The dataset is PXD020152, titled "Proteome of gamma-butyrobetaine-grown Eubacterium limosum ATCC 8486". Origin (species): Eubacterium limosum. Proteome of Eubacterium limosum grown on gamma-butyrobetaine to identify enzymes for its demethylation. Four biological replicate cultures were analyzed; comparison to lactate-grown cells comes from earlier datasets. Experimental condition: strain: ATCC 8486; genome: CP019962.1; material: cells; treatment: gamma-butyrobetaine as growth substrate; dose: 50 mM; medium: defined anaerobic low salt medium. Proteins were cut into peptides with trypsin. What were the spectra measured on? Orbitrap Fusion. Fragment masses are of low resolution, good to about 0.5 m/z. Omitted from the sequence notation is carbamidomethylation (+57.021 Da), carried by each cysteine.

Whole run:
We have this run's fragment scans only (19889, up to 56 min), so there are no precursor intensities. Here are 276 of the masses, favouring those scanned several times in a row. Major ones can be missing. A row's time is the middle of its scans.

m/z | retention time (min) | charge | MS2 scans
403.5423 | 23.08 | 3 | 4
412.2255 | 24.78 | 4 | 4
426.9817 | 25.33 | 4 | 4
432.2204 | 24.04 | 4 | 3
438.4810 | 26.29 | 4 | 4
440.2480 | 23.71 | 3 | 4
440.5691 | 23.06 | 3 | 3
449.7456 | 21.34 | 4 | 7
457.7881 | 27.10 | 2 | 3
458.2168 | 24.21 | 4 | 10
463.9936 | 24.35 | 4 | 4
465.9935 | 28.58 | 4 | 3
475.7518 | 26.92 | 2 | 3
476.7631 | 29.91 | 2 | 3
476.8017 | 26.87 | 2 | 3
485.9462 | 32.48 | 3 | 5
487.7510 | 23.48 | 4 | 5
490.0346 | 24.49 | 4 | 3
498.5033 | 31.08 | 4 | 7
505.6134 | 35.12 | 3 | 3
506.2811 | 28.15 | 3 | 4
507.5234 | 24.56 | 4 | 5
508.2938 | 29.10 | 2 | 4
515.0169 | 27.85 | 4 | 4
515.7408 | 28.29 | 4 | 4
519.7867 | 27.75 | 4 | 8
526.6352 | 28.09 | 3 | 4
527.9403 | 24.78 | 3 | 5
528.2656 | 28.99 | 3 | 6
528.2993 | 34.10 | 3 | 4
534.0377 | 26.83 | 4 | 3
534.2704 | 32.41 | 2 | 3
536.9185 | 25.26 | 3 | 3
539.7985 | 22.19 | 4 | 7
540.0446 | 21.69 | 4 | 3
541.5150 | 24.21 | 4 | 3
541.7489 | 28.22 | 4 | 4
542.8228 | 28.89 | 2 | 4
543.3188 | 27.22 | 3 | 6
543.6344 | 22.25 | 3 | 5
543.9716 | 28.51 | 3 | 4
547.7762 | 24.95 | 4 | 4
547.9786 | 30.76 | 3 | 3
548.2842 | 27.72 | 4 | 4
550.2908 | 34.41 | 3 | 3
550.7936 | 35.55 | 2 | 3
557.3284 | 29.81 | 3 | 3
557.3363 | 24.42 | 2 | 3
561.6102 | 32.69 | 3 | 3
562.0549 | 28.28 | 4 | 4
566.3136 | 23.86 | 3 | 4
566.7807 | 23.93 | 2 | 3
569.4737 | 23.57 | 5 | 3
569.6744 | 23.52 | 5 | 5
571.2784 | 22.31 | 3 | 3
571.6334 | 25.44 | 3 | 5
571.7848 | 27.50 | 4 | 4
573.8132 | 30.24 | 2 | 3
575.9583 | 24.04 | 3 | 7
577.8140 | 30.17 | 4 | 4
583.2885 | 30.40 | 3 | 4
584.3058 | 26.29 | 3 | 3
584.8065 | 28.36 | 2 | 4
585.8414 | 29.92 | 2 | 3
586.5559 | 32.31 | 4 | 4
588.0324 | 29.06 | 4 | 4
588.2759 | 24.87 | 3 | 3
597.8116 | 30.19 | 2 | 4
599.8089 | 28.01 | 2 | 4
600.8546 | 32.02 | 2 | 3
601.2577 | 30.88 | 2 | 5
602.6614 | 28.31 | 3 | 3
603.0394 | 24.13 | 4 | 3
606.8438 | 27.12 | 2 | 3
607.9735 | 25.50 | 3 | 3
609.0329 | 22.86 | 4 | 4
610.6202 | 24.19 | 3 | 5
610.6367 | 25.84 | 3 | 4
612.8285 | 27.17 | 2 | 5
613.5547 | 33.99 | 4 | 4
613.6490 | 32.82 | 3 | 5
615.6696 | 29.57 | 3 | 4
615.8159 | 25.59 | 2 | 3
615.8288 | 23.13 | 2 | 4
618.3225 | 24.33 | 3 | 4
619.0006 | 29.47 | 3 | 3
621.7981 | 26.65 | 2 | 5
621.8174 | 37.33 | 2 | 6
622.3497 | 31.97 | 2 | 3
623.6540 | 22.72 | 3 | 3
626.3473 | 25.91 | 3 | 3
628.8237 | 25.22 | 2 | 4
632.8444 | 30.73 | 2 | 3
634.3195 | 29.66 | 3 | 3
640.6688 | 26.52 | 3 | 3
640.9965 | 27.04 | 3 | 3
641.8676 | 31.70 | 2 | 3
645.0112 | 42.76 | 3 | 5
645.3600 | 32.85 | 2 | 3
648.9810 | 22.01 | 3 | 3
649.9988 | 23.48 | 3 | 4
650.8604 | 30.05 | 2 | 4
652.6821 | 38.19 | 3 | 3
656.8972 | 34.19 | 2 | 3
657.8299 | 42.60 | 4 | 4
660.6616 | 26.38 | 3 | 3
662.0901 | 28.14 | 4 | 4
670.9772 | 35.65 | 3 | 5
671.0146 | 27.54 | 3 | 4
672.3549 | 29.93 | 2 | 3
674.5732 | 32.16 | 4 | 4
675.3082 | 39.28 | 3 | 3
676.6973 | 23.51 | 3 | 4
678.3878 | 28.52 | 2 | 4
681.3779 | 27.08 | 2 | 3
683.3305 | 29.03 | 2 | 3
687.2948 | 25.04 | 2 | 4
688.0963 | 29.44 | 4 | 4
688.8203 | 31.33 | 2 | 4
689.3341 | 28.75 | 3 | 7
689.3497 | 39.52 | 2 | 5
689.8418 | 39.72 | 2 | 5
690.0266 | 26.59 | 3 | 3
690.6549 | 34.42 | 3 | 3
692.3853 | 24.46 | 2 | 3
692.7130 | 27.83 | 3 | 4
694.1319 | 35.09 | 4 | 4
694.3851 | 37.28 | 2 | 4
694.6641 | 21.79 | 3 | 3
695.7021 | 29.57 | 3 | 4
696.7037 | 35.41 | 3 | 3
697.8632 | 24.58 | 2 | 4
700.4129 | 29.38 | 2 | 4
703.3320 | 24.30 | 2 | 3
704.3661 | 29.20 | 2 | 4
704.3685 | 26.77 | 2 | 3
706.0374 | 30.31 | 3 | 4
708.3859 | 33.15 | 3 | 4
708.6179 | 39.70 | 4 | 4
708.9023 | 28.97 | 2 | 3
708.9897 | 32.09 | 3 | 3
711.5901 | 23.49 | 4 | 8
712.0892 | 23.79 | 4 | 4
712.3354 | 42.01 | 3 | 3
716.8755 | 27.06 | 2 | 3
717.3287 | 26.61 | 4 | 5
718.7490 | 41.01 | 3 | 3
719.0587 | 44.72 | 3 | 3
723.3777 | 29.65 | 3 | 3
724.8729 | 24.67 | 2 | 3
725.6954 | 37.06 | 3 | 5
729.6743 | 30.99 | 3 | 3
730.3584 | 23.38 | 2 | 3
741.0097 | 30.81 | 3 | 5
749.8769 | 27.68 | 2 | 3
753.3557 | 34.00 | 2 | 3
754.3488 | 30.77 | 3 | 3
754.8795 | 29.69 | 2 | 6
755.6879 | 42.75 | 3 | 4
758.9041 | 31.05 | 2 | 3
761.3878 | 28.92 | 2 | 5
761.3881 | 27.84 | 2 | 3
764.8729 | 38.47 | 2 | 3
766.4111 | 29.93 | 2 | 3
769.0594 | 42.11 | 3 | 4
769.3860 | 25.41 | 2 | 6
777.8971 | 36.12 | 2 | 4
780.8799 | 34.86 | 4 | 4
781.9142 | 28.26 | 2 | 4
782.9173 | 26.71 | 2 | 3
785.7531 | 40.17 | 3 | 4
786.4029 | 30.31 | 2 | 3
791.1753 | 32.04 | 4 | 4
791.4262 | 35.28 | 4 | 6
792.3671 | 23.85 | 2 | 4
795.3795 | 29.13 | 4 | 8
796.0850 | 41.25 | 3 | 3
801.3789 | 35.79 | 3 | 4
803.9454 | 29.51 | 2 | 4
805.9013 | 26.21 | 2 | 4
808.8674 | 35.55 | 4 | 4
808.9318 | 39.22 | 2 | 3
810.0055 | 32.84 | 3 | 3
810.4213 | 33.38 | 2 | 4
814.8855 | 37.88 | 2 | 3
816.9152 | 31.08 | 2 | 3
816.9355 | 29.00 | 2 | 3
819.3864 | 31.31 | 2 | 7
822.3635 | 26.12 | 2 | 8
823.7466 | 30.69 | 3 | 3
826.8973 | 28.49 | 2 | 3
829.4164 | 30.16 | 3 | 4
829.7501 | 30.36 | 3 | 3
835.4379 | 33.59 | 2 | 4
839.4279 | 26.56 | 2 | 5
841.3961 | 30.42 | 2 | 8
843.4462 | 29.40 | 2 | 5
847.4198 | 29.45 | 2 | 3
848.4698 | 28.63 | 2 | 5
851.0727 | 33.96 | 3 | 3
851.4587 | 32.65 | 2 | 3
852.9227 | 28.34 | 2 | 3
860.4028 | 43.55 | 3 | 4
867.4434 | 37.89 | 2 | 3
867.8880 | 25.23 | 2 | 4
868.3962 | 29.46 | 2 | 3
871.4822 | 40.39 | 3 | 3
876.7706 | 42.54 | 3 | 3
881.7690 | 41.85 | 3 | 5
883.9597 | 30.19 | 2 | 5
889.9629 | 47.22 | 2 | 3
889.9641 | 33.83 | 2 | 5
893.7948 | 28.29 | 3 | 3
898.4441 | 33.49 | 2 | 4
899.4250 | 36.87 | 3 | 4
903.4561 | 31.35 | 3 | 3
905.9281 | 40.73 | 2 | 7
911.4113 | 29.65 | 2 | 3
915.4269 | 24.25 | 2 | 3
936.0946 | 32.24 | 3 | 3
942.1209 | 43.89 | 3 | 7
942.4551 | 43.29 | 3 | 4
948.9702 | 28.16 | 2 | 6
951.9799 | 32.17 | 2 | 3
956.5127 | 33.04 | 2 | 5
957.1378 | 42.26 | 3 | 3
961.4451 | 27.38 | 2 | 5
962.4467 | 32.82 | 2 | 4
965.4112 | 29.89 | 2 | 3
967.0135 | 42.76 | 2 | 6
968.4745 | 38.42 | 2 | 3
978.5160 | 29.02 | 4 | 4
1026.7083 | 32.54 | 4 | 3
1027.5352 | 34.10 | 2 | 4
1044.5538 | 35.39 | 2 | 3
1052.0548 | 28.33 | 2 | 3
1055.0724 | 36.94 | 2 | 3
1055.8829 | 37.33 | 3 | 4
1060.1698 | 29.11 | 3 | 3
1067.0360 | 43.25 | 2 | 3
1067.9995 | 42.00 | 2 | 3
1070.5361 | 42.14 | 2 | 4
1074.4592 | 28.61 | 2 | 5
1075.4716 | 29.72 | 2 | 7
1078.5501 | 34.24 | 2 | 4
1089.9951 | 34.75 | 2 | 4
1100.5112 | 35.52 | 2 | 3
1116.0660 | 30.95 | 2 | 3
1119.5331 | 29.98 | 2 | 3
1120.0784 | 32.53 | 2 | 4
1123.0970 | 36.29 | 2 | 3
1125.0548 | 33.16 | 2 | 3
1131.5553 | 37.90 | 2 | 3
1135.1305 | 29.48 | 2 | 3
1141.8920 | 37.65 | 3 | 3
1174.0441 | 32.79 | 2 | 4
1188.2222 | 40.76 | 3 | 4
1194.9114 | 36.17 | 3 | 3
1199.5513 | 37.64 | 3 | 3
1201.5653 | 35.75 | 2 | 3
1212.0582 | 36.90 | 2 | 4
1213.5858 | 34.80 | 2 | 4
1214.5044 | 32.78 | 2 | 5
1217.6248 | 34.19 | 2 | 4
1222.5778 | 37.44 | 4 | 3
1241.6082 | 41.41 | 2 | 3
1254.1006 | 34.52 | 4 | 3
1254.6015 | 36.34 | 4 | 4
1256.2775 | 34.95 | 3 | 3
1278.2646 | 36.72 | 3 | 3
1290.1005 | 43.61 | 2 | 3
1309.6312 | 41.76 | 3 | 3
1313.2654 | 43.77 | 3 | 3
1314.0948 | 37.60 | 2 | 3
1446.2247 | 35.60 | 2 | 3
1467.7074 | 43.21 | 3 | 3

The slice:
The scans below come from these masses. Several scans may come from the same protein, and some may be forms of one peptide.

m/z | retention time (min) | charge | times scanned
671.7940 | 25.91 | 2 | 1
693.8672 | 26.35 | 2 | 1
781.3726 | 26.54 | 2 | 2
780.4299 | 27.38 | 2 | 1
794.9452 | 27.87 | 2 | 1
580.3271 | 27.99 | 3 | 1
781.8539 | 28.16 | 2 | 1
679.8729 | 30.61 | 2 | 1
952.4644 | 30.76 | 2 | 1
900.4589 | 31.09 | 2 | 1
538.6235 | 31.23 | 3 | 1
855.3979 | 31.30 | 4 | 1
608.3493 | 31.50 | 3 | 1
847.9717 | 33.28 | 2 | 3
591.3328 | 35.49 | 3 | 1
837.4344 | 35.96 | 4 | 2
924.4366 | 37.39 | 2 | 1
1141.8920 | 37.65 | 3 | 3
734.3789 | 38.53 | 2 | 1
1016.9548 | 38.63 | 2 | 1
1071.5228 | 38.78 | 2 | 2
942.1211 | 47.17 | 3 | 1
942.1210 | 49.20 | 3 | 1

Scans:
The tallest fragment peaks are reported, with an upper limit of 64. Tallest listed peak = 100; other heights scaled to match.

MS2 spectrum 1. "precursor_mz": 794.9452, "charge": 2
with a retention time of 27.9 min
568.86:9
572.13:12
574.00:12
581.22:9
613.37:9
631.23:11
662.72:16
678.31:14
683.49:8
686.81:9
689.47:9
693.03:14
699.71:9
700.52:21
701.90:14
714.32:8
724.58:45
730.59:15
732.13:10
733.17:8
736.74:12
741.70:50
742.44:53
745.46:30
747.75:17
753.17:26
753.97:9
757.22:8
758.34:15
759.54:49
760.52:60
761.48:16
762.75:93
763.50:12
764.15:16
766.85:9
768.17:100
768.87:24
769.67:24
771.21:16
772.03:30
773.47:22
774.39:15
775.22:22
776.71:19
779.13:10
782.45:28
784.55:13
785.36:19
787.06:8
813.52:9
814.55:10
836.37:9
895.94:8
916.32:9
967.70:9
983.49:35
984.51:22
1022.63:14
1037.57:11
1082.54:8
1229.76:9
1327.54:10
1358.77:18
First choice: TKEM(+15.99)VGILSAINAPK isolated at M+1
Certainty: probable
Matched peaks:
y6 613.37
y7-NH3 683.49
y7 700.52
b7-H2O 757.22
b7-NH3 758.34
precursor-H2O^2 785.36
y8 813.52
y10 983.49
y10 iso1 984.51
y11 1082.54
y12 1229.76
y13 1358.77

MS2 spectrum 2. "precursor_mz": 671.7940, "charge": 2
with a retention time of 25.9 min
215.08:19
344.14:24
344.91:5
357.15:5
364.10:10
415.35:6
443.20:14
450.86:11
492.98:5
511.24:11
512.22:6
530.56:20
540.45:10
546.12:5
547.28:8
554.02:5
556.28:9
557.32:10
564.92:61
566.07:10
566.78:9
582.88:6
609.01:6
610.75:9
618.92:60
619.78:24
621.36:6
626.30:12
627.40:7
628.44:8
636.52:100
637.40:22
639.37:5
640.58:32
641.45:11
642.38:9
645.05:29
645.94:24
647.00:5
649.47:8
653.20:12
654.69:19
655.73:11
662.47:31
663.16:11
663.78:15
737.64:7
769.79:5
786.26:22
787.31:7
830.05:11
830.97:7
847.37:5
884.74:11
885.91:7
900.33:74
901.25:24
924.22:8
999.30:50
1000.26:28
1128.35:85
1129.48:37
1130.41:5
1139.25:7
First choice: TIEVNCDFCGK
Certainty: secure
Matched peaks:
b2 215.08
b3 344.14
y3 364.10
a4 415.35
b4 443.20
y7^2 450.86
y4 511.24
b5 557.32
y9^2 564.92
y10^2 621.36
y5 626.30
y5 iso1 627.40
precursor-H2O^2 662.47
y6 786.26
y6 iso1 787.31
y7 900.33
y7 iso1 901.25
y8 999.30
y8 iso1 1000.26
y9 1128.35
y9 iso1 1129.48

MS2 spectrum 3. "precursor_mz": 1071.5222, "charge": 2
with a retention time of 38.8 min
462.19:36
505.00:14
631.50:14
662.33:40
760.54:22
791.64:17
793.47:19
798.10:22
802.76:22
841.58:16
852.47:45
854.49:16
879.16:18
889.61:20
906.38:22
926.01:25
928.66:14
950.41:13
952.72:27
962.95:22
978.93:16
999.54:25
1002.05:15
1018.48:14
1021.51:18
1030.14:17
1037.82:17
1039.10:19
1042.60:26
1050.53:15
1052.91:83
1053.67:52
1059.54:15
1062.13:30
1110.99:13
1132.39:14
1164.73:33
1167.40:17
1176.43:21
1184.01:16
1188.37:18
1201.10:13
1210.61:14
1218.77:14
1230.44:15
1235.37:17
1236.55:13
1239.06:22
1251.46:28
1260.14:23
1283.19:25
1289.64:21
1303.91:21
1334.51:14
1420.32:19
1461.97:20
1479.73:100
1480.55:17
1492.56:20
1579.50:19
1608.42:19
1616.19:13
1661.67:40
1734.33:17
First choice: no reliable match

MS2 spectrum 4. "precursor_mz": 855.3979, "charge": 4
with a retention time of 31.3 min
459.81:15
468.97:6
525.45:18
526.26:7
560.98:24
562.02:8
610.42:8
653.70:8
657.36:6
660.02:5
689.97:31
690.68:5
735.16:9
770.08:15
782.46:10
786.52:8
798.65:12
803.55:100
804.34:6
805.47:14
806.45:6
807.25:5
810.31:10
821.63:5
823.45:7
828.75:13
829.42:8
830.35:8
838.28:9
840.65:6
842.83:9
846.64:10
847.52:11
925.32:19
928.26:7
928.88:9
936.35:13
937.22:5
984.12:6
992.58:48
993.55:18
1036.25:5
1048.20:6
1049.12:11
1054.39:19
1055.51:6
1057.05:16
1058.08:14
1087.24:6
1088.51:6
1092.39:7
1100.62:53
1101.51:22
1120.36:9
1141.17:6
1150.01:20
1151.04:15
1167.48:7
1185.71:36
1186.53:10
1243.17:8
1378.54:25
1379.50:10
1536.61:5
First choice: HEAPADDSILAVSEGAENILSDDKGENNHENK
Certainty: probable
Matched peaks:
b9^2 468.97
b10^2 525.45
b11^2 560.98
b12^2 610.42
b16^2 782.46
b8 823.45
y23^3 828.75
y16^2 928.88
b9 936.35
b9 iso1 937.22
y18^2 992.58
y19^2 1057.05
y20^2 1100.62
b11 1120.36
y21-H2O^2 1141.17
y21^2 1150.01
y10-NH3 1167.48
y22^2 1185.71

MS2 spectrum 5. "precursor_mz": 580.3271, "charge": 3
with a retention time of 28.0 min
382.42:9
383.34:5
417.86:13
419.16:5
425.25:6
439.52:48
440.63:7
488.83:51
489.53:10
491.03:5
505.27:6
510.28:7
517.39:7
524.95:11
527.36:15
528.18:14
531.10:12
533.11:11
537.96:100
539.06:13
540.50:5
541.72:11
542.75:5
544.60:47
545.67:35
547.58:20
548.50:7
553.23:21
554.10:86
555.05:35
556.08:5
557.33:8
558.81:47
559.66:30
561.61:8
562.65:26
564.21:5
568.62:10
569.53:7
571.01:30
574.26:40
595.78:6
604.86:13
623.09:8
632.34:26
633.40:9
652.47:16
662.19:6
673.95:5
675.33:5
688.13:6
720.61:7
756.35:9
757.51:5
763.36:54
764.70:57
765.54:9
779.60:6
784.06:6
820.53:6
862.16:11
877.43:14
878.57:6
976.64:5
First choice: VPVRPTNIVMTINER
Certainty: secure
Matched peaks:
y6^2 or b7^2 382.42
b8^2 439.52
y4 531.10
y14^3 547.58
b10^2 554.10
precursor-H2O^3 574.26
b11^2 604.86
y5 632.34
y5 iso1 633.40
b12-H2O^2 652.47
y6 763.36
y14^2 820.53
b8 877.43
b8 iso1 878.57
b9 976.64

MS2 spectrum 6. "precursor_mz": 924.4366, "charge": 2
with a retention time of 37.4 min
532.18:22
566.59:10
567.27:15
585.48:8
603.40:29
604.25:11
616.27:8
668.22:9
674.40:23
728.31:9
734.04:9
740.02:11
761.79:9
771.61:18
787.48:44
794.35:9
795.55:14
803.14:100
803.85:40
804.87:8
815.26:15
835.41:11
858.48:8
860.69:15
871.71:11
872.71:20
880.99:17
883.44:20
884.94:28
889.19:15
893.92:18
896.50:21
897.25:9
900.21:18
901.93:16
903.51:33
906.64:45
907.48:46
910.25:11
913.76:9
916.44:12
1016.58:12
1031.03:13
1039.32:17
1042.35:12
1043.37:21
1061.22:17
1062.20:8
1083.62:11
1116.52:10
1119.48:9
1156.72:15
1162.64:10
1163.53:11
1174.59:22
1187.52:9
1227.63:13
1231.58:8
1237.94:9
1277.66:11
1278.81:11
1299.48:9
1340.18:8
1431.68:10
First choice: ENPETDFDIIAADIER
Certainty: secure
Matched peaks:
y4 532.18
y5 603.40
y5 iso1 604.25
b6-H2O 668.22
y6 674.40
y7 787.48
y14^2 803.14
b7-H2O 815.26
y10 1162.64
b10 1174.59
b11-H2O 1227.63
y11 1277.66
b13 1431.68

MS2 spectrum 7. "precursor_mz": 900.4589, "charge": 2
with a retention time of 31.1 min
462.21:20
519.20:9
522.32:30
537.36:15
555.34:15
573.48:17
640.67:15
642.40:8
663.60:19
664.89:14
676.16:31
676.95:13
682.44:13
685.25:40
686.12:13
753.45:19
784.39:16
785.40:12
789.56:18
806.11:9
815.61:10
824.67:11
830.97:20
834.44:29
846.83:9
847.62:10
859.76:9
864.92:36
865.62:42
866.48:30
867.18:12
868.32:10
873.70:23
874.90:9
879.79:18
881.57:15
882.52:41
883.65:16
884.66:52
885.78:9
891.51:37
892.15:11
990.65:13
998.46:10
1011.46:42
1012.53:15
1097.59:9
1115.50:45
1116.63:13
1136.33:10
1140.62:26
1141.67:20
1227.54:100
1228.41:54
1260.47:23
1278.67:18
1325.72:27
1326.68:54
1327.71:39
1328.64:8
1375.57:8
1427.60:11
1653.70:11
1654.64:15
First choice: VATTTVSELNVYDM(+15.99)LK
Certainty: secure
Matched peaks:
y4 522.32
b6-H2O 555.34
y5 685.25
y5 iso1 686.12
y6 784.39
y14^2 815.61
precursor-H2O^2 891.51
b10-H2O 998.46
y8 1011.46
y8 iso1 1012.53
b11-H2O 1097.59
b11 1115.50
b11 iso1 1116.63
y9 1140.62
y9 iso1 1141.67
y10 1227.54
y10 iso1 1228.41
b12 1278.67
y11 1326.68
y11 iso1 1327.71
b13-H2O 1375.57
y12 1427.60
b15 1653.70

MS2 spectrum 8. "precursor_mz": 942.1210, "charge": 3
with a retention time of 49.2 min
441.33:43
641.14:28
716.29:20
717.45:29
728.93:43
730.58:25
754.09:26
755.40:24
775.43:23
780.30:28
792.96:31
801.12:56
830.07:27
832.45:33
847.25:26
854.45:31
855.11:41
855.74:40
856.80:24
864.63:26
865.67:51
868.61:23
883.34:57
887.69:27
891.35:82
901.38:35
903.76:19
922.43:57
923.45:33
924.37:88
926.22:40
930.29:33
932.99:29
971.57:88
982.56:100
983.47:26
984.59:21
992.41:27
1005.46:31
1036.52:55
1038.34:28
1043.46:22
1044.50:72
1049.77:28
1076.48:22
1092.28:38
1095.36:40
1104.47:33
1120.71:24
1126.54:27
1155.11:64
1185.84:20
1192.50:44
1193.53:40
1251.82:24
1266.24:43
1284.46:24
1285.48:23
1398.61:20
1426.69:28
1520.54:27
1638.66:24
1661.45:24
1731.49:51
First choice: no peptide assigned

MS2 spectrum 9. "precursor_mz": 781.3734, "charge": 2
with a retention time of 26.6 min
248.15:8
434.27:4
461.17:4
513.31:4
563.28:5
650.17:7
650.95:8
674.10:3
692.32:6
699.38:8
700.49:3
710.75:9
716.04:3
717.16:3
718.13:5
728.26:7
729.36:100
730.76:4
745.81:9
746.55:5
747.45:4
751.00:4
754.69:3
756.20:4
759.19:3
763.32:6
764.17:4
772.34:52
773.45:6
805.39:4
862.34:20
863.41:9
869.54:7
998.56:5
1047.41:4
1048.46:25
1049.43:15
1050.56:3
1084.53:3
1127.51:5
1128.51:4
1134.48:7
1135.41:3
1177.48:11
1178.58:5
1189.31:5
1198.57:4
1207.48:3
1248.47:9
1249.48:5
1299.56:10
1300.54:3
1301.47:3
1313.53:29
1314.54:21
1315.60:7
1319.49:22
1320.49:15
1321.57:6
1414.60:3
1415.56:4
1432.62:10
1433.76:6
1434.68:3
First choice: QLLCTEENIGCPK
Certainty: secure
Matched peaks:
y4 461.17
b6-NH3 728.26
precursor-H2O^2 772.34
y9 1047.41
b9-NH3 1084.53
y10 1207.48
b11-NH3 1301.47

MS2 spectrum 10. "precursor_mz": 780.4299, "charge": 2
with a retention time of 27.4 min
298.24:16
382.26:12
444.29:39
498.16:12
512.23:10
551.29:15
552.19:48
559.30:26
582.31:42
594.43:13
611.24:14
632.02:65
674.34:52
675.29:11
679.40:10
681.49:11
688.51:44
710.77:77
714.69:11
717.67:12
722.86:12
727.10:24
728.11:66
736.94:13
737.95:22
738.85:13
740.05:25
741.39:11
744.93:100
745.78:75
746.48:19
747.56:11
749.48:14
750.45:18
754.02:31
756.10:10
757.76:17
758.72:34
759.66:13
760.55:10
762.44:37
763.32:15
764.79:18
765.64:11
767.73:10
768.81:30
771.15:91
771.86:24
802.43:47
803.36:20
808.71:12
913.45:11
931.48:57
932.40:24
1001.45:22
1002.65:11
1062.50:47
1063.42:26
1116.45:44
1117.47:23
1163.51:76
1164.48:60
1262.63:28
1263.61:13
First choice: ALIVTMEKDDAVVR
Certainty: secure
Matched peaks:
b3 298.24
y4 444.29
y5 559.30
y10^2 582.31
b11^2 594.43
y11^2 632.02
y6 674.34
y6 iso1 675.29
y12^2 688.51
y13^2 744.93
precursor-H2O^2 771.15
y7 802.43
y7 iso1 803.36
y8-H2O 913.45
y8 931.48
y8 iso1 932.40
b9 1001.45
b9 iso1 1002.65
y9 1062.50
y9 iso1 1063.42
b10 1116.45
b10 iso1 1117.47
y10 1163.51
y10 iso1 1164.48
y11 1262.63
y11 iso1 1263.61

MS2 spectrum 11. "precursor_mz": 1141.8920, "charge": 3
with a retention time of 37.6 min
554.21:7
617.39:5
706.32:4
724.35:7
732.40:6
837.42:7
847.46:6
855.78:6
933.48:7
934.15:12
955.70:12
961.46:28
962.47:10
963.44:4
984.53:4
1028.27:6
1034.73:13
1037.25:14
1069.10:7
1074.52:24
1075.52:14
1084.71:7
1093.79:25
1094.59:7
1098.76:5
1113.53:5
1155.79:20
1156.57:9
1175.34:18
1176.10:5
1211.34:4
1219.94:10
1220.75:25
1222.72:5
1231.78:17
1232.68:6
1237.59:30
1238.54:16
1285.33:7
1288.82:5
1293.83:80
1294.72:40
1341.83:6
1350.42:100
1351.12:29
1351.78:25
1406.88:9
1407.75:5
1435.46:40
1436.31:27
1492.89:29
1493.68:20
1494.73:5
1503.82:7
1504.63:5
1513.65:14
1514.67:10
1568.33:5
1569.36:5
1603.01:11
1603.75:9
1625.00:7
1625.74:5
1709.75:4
First choice: no reliable match

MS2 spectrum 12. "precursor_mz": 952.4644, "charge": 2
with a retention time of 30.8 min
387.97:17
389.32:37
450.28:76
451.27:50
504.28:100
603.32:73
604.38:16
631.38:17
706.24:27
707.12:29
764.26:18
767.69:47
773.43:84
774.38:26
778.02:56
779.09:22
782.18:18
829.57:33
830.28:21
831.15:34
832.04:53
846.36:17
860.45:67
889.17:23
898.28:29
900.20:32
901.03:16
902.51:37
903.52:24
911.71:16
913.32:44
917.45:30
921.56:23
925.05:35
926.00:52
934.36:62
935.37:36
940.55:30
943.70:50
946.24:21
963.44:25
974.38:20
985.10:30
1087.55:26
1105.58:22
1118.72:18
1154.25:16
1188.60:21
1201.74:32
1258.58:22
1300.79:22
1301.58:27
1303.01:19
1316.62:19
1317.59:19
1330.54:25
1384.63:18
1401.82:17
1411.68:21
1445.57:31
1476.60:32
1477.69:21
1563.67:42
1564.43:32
First choice: ALGVSCDNNAEGLVDTIR
Certainty: secure
Matched peaks:
y3 389.32
y4 504.28
y5 603.32
y5 iso1 604.38
y7 773.43
y7 iso1 774.38
y15^2 832.04
y16^2 860.45
y8 902.51
y8 iso1 903.52
precursor-H2O^2 943.70
a10 974.38
y10 1087.55
b12 1188.60
y11 1201.74
b13 1301.58
y12 1316.62
y12 iso1 1317.59
y13 1476.60
y13 iso1 1477.69
y14 1563.67

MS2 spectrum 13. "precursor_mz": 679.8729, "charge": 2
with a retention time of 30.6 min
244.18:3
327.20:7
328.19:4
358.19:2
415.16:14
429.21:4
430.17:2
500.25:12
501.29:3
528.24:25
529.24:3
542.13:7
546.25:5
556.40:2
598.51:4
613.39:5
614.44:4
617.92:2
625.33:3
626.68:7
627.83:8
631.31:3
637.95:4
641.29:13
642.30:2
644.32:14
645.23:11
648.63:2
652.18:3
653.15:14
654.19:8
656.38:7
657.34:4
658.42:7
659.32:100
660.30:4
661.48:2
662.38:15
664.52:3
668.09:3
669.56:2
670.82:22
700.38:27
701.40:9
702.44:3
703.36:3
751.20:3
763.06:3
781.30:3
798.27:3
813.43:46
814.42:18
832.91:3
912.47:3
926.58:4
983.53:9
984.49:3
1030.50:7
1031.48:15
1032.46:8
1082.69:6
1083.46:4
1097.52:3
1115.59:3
First choice: EM(+15.99)VGILSAINAPK
Certainty: secure
Matched peaks:
y2 244.18
b3-H2O 358.19
b4-H2O 415.16
y4 429.21
b5-H2O 528.24
b5-H2O iso1 529.24
b5 546.25
y6 613.39
a6 631.31
b6-H2O 641.29
b6-H2O iso1 642.30
b6 659.32
b6 iso1 660.30
precursor-H2O^2 670.82
y7 700.38
y7 iso1 701.40
y8 813.43
y8 iso1 814.42
b9-H2O 912.47
y9 926.58
y10 983.53
y10 iso1 984.49
y11 1082.69
b11-H2O 1097.52
b11 1115.59

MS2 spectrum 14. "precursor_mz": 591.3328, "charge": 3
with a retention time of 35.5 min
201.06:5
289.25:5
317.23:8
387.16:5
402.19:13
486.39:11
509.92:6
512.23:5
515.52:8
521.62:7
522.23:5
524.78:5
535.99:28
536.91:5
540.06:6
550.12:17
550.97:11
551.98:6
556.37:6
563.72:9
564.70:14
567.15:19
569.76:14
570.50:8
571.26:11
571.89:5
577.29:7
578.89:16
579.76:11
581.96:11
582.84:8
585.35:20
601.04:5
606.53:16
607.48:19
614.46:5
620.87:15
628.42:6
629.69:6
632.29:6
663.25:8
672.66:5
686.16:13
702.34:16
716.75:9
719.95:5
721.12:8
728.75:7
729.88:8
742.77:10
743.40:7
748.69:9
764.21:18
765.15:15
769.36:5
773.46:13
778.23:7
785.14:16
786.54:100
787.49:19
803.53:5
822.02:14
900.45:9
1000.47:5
First choice: SILDEVDKVAANTVIGK
Certainty: secure
Matched peaks:
b2 201.06
y3 317.23
b10^2 535.99
b11^2 571.26
precursor-H2O^3 585.35
b12^2 628.42
y13^2 672.66
y7 702.34
y14^2 729.88
y8 773.46
b15^2 785.14
y15^2 786.54
b8 900.45
y10 1000.47

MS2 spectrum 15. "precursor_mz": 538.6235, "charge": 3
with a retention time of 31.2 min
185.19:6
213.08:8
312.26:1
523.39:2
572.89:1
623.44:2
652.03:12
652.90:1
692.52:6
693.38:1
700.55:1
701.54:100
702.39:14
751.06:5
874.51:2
First choice: IVVGTVFDDIHDVGK
Certainty: probable
Matched peaks:
a2 185.19
b2 213.08
b3 312.26
y12^2 652.03
y13-H2O^2 692.52
y13^2 701.54
y14^2 751.06

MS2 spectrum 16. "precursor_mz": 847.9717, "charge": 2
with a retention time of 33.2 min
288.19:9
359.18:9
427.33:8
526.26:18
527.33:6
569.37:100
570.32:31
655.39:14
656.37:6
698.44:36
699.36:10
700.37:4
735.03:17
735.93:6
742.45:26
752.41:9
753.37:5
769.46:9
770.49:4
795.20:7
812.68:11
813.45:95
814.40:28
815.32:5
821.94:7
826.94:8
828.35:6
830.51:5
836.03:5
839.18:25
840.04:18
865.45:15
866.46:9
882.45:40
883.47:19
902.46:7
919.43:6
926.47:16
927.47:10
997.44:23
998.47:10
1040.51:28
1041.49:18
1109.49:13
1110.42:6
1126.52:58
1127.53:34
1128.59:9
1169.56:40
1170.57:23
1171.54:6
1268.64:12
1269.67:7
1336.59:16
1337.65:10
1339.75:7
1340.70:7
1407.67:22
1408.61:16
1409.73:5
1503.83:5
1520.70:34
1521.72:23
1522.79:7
First choice: LIEAVENIDEPLAIR
Certainty: secure
Matched peaks:
y2 288.19
y3 359.18
b4 427.33
b5 526.26
b5 iso1 527.33
y5 569.37
y5 iso1 570.32
b6 655.39
b6 iso1 656.37
y6 698.44
y6 iso1 699.36
y13^2 735.03
b7-NH3 752.41
b7-NH3 iso1 753.37
b7 769.46
b7 iso1 770.49
y7 813.45
y7 iso1 814.40
precursor-H2O^2 839.18
b8-NH3 865.45
b8-NH3 iso1 866.46
b8 882.45
b8 iso1 883.47
y8 926.47
y8 iso1 927.47
b9 997.44
b9 iso1 998.47
y9 1040.51
y9 iso1 1041.49
b10-NH3 1109.49
b10-NH3 iso1 1110.42
b10 1126.52
b10 iso1 1127.53
y10 1169.56
y10 iso1 1170.57
y11 1268.64
y11 iso1 1269.67
b12 1336.59
b12 iso1 1337.65
y12 1339.75
b13 1407.67
b13 iso1 1408.61
b14-NH3 1503.83
b14 1520.70
b14 iso1 1521.72

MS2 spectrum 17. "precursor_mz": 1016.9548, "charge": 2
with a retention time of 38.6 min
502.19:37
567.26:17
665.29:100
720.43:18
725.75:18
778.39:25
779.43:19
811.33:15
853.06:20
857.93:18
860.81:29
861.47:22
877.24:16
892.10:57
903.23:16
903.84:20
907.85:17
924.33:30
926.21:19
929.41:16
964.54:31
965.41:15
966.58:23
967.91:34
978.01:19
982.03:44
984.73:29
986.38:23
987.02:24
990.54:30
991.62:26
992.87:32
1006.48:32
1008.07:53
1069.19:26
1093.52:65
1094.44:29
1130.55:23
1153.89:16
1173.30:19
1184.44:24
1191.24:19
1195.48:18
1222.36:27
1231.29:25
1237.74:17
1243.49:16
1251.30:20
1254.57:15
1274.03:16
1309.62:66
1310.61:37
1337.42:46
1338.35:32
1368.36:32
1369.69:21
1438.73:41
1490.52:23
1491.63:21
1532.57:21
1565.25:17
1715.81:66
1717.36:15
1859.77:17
First choice: MWNYESEEDALYDVLR
Certainty: secure
Matched peaks:
y4 502.19
a4 567.26
y5 665.29
y6 778.39
b6 811.33
y8 964.54
y8 iso1 965.41
precursor-H2O^2 1008.07
b8 1069.19
y9 1093.52
y9 iso1 1094.44
b9 1184.44
y10 1222.36
y11 1309.62
y11 iso1 1310.61
b11 1368.36
y12 1438.73
y14 1715.81

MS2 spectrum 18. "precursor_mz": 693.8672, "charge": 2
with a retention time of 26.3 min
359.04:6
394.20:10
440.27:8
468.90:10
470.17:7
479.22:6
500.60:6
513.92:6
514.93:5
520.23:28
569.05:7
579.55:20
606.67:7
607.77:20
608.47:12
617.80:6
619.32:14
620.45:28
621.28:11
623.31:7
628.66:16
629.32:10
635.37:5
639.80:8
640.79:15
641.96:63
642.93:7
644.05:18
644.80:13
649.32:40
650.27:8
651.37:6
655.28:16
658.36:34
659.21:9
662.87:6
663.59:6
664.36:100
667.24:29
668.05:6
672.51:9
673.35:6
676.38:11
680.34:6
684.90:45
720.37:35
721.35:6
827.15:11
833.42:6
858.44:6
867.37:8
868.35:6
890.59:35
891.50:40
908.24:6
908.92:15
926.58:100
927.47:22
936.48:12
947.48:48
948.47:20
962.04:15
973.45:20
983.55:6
First choice: GDGPIGGITVTANSK
Certainty: uncertain
Other contenders: GDGPIGGLTVTANSK [uncertain]
The I/L forms fit the peaks equally well.
Matched peaks, taking the likeliest candidate:
b5 440.27
b6-H2O 479.22
y5 520.23
y12^2 579.55
y13^2 607.77
y6 619.32
b8-H2O 649.32
b8-H2O iso1 650.27
b8 667.24
b8 iso1 668.05
precursor-H2O^2 684.90
y7 720.37
y7 iso1 721.35
y8 833.42
b10 867.37
y9 890.59
y10 947.48
y10 iso1 948.47

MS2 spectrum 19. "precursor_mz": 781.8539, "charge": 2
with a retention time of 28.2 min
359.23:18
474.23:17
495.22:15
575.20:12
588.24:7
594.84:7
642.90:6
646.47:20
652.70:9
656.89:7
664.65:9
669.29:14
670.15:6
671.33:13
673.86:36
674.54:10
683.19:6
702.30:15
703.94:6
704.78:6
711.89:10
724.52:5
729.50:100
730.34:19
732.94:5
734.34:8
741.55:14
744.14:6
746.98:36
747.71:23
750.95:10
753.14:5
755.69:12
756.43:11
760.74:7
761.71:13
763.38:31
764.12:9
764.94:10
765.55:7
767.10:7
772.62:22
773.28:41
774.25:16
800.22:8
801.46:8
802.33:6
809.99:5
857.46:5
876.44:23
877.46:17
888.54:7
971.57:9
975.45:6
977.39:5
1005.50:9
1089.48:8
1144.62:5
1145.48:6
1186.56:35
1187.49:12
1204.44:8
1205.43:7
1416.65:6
First choice: TDCPNVLGMTDPSR
Certainty: secure
Matched peaks:
y3 359.23
y4 or b4 474.23
y5 575.20
b5 588.24
b6-H2O 669.29
y12^2 673.86
y7 763.38
precursor-H2O^2 773.28
b7 800.22
b8 857.46
y8 876.44
y9 975.45
b10 or y10 1089.48
y11 1186.56
b11 1204.44
b11 iso1 1205.43

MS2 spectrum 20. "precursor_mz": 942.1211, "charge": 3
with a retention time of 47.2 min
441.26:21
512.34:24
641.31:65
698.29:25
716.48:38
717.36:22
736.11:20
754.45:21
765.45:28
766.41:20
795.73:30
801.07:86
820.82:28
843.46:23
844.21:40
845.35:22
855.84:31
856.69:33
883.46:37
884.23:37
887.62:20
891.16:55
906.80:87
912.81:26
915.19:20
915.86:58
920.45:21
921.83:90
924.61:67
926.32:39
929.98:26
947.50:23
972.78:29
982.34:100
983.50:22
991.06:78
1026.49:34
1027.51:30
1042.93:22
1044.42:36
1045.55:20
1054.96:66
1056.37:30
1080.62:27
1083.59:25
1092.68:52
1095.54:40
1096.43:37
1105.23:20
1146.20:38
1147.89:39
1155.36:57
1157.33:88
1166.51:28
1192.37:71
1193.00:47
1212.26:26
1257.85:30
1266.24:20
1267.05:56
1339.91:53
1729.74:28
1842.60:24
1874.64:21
First choice: unidentified

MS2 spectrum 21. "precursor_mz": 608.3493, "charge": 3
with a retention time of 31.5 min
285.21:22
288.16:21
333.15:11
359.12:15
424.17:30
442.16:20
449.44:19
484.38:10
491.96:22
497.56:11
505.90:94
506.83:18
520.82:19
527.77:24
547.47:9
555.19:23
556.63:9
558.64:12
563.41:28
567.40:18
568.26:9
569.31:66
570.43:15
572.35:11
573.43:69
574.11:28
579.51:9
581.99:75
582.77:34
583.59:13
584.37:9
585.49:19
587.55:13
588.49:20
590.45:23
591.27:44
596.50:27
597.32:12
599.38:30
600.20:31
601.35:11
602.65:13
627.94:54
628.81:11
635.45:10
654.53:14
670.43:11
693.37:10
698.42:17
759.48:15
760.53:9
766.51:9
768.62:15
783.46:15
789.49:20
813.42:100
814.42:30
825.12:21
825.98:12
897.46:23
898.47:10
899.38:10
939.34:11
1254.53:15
Against scan 16, this peptide measures about 128.10 Da heavier. Recurring here: that scan's y2, y3, y5, y6 and y7. Shifted by that mass: scan 16's b6 to 783.46 (b7 here), b7 to 897.46 (b8 here), b10 to 1254.53 (b11 here).
First choice: KLIEAVENIDEPLAIR
Certainty: secure
Matched peaks:
y5^2 285.21
y2 288.16
y3 359.12
b8^2 449.44
b4 484.38
b9^2 505.90
y9^2 520.82
b10^2 563.41
y5 569.31
y5 iso1 570.43
y10^2 585.49
precursor-H2O^3 602.65
b11^2 627.94
y12^2 670.43
y6 698.42
b14-H2O^2 759.48
b14^2 768.62
b7 783.46
y7 813.42
y7 iso1 814.42
b15^2 825.12
b8 897.46
b8 iso1 898.47
b11 1254.53

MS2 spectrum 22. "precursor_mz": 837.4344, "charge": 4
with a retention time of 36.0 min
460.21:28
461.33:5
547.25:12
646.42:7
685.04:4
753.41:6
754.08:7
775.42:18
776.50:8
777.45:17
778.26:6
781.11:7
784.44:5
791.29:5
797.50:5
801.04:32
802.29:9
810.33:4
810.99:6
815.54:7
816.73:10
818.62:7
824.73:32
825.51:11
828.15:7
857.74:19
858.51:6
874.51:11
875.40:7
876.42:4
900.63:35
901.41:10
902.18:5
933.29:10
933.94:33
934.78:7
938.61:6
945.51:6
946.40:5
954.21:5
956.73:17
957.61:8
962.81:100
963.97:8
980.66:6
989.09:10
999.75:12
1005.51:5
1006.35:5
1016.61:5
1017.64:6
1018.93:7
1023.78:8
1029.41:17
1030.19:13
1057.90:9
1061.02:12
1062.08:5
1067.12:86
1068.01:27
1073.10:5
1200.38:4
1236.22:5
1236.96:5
First choice: VKEGDEAYKPQSGGNPAFTPALAAAVEVSEALK isolated at M+2
Certainty: secure
Matched peaks:
y4 460.21
y4 iso1 461.33
y5 547.25
y6 646.42
y7 775.42
y7 iso1 776.50
b24^3 801.04
b25^3 824.73
b26^3 857.74
y8 874.51
b27^3 900.63
b18^2 938.61
y9 945.51
b29^3 962.81
b19^2 989.09
y10 1016.61
b32^3 1067.12
b21^2 1073.10
b25^2 1236.22

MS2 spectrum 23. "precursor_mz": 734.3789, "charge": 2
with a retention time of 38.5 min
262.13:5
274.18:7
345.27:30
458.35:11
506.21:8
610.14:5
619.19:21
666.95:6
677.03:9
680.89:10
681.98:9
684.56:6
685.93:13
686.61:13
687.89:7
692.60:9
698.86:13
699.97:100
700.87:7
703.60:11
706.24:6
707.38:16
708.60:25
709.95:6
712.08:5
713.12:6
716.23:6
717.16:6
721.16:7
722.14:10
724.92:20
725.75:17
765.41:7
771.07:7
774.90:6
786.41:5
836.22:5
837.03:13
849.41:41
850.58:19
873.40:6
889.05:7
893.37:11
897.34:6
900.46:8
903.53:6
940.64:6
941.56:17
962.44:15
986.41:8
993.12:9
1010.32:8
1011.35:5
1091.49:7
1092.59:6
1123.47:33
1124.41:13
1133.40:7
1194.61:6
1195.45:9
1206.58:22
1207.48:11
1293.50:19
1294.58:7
First choice: NFDEIYDLIAVR
Certainty: secure
Matched peaks:
b2 262.13
y2 274.18
y3 345.27
y4 458.35
b4 506.21
b5 619.19
b6-NH3 765.41
y7 849.41
y7 iso1 850.58
b7 897.34
y8 962.44
b8 1010.32
b8 iso1 1011.35
y9 1091.49
y9 iso1 1092.59
b9 1123.47
b9 iso1 1124.41
b10 1194.61
y10 1206.58
y10 iso1 1207.48
b11 1293.50
b11 iso1 1294.58

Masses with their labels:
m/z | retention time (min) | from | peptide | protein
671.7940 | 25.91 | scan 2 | TIEVNCDFCGK | hslO
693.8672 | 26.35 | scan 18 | GDGPIGGITVTANSK (I or L uncertain) | hslO
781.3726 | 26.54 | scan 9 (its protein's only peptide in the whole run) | QLLCTEENIGCPK | HesA/MoeB/ThiF family protein (A0ABT5URG5) (rests on one peptide)
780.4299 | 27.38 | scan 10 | ALIVTMEKDDAVVR | rplD
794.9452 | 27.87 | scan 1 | TKEM(+15.99)VGILSAINAPK isolated at M+1 | rplD
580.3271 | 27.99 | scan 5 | VPVRPTNIVMTINER | Methylmalonyl-CoA mutase (A0AAC9QSC6)
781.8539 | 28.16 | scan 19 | TDCPNVLGMTDPSR | GTP diphosphokinase (A0AAC9W372)
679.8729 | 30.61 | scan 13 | EM(+15.99)VGILSAINAPK | rplD
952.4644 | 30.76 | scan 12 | ALGVSCDNNAEGLVDTIR | Methylmalonyl-CoA mutase (A0AAC9QSC6)
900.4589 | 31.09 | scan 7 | VATTTVSELNVYDM(+15.99)LK | rplD
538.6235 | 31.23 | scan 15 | IVVGTVFDDIHDVGK | Cobalamin-binding protein (A0AAC9W139)
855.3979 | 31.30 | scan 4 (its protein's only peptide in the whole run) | HEAPADDSILAVSEGAENILSDDKGENNHENK | Phosphate-starvation-inducible PsiE family protein (A0AAC9W4P2) (rests on one peptide)
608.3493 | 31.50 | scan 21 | KLIEAVENIDEPLAIR | Cobalamin-binding protein (A0AAC9W139)
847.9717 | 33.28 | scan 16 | LIEAVENIDEPLAIR | Cobalamin-binding protein (A0AAC9W139)
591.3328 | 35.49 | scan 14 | SILDEVDKVAANTVIGK | Methylmalonyl-CoA mutase (A0AAC9QSC6)
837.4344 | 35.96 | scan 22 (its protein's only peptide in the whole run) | VKEGDEAYKPQSGGNPAFTPALAAAVEVSEALK isolated at M+2 | HesA/MoeB/ThiF family protein (A0ABT5URG5) (rests on one peptide)
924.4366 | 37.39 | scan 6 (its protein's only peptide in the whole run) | ENPETDFDIIAADIER | GGDEF domain-containing protein (A0AAC9QRW9) (rests on one peptide)
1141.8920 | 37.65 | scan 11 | unassigned | -
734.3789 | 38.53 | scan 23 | NFDEIYDLIAVR | GTP diphosphokinase (A0AAC9W372)
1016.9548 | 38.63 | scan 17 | MWNYESEEDALYDVLR | Leucine dehydrogenase (A0AAC9QTT6)
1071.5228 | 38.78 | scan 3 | unassigned | -
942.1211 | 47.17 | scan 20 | unassigned | -
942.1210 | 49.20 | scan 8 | unassigned | -

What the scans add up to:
- Scans 1, 7, 10 and 13: 4 peptides of Large ribosomal subunit protein uL4 (rplD, A0AAC9W202). These scans cover residues 136-164 and 172-187 of its 206 residues.
- Scans 2 and 18: 2 peptides of 33 kDa chaperonin (hslO, A0ABT5UTP3). These scans cover residues 70-84 and 261-271 of its 302 residues.
- Scans 5, 12 and 14: 3 peptides of Methylmalonyl-CoA mutase (B2M23_04475, A0AAC9QSC6). These scans cover residues 19-35, 423-437 and 561-578 of its 581 residues.
- Scans 9 and 22: 2 peptides of HesA/MoeB/ThiF family protein (PTZ04_12085, A0ABT5URG5). These scans cover residues 68-80 and 171-203 of its 231 residues.
- Scans 15, 16 and 21: 3 peptides of Cobalamin-binding protein (B2M23_02130, A0AAC9W139). These scans cover residues 4-19 and 89-103 of its 210 residues.
- Scans 19 and 23: 2 peptides of GTP diphosphokinase (B2M23_08820, A0AAC9W372). These scans cover residues 259-270 and 622-635 of its 725 residues.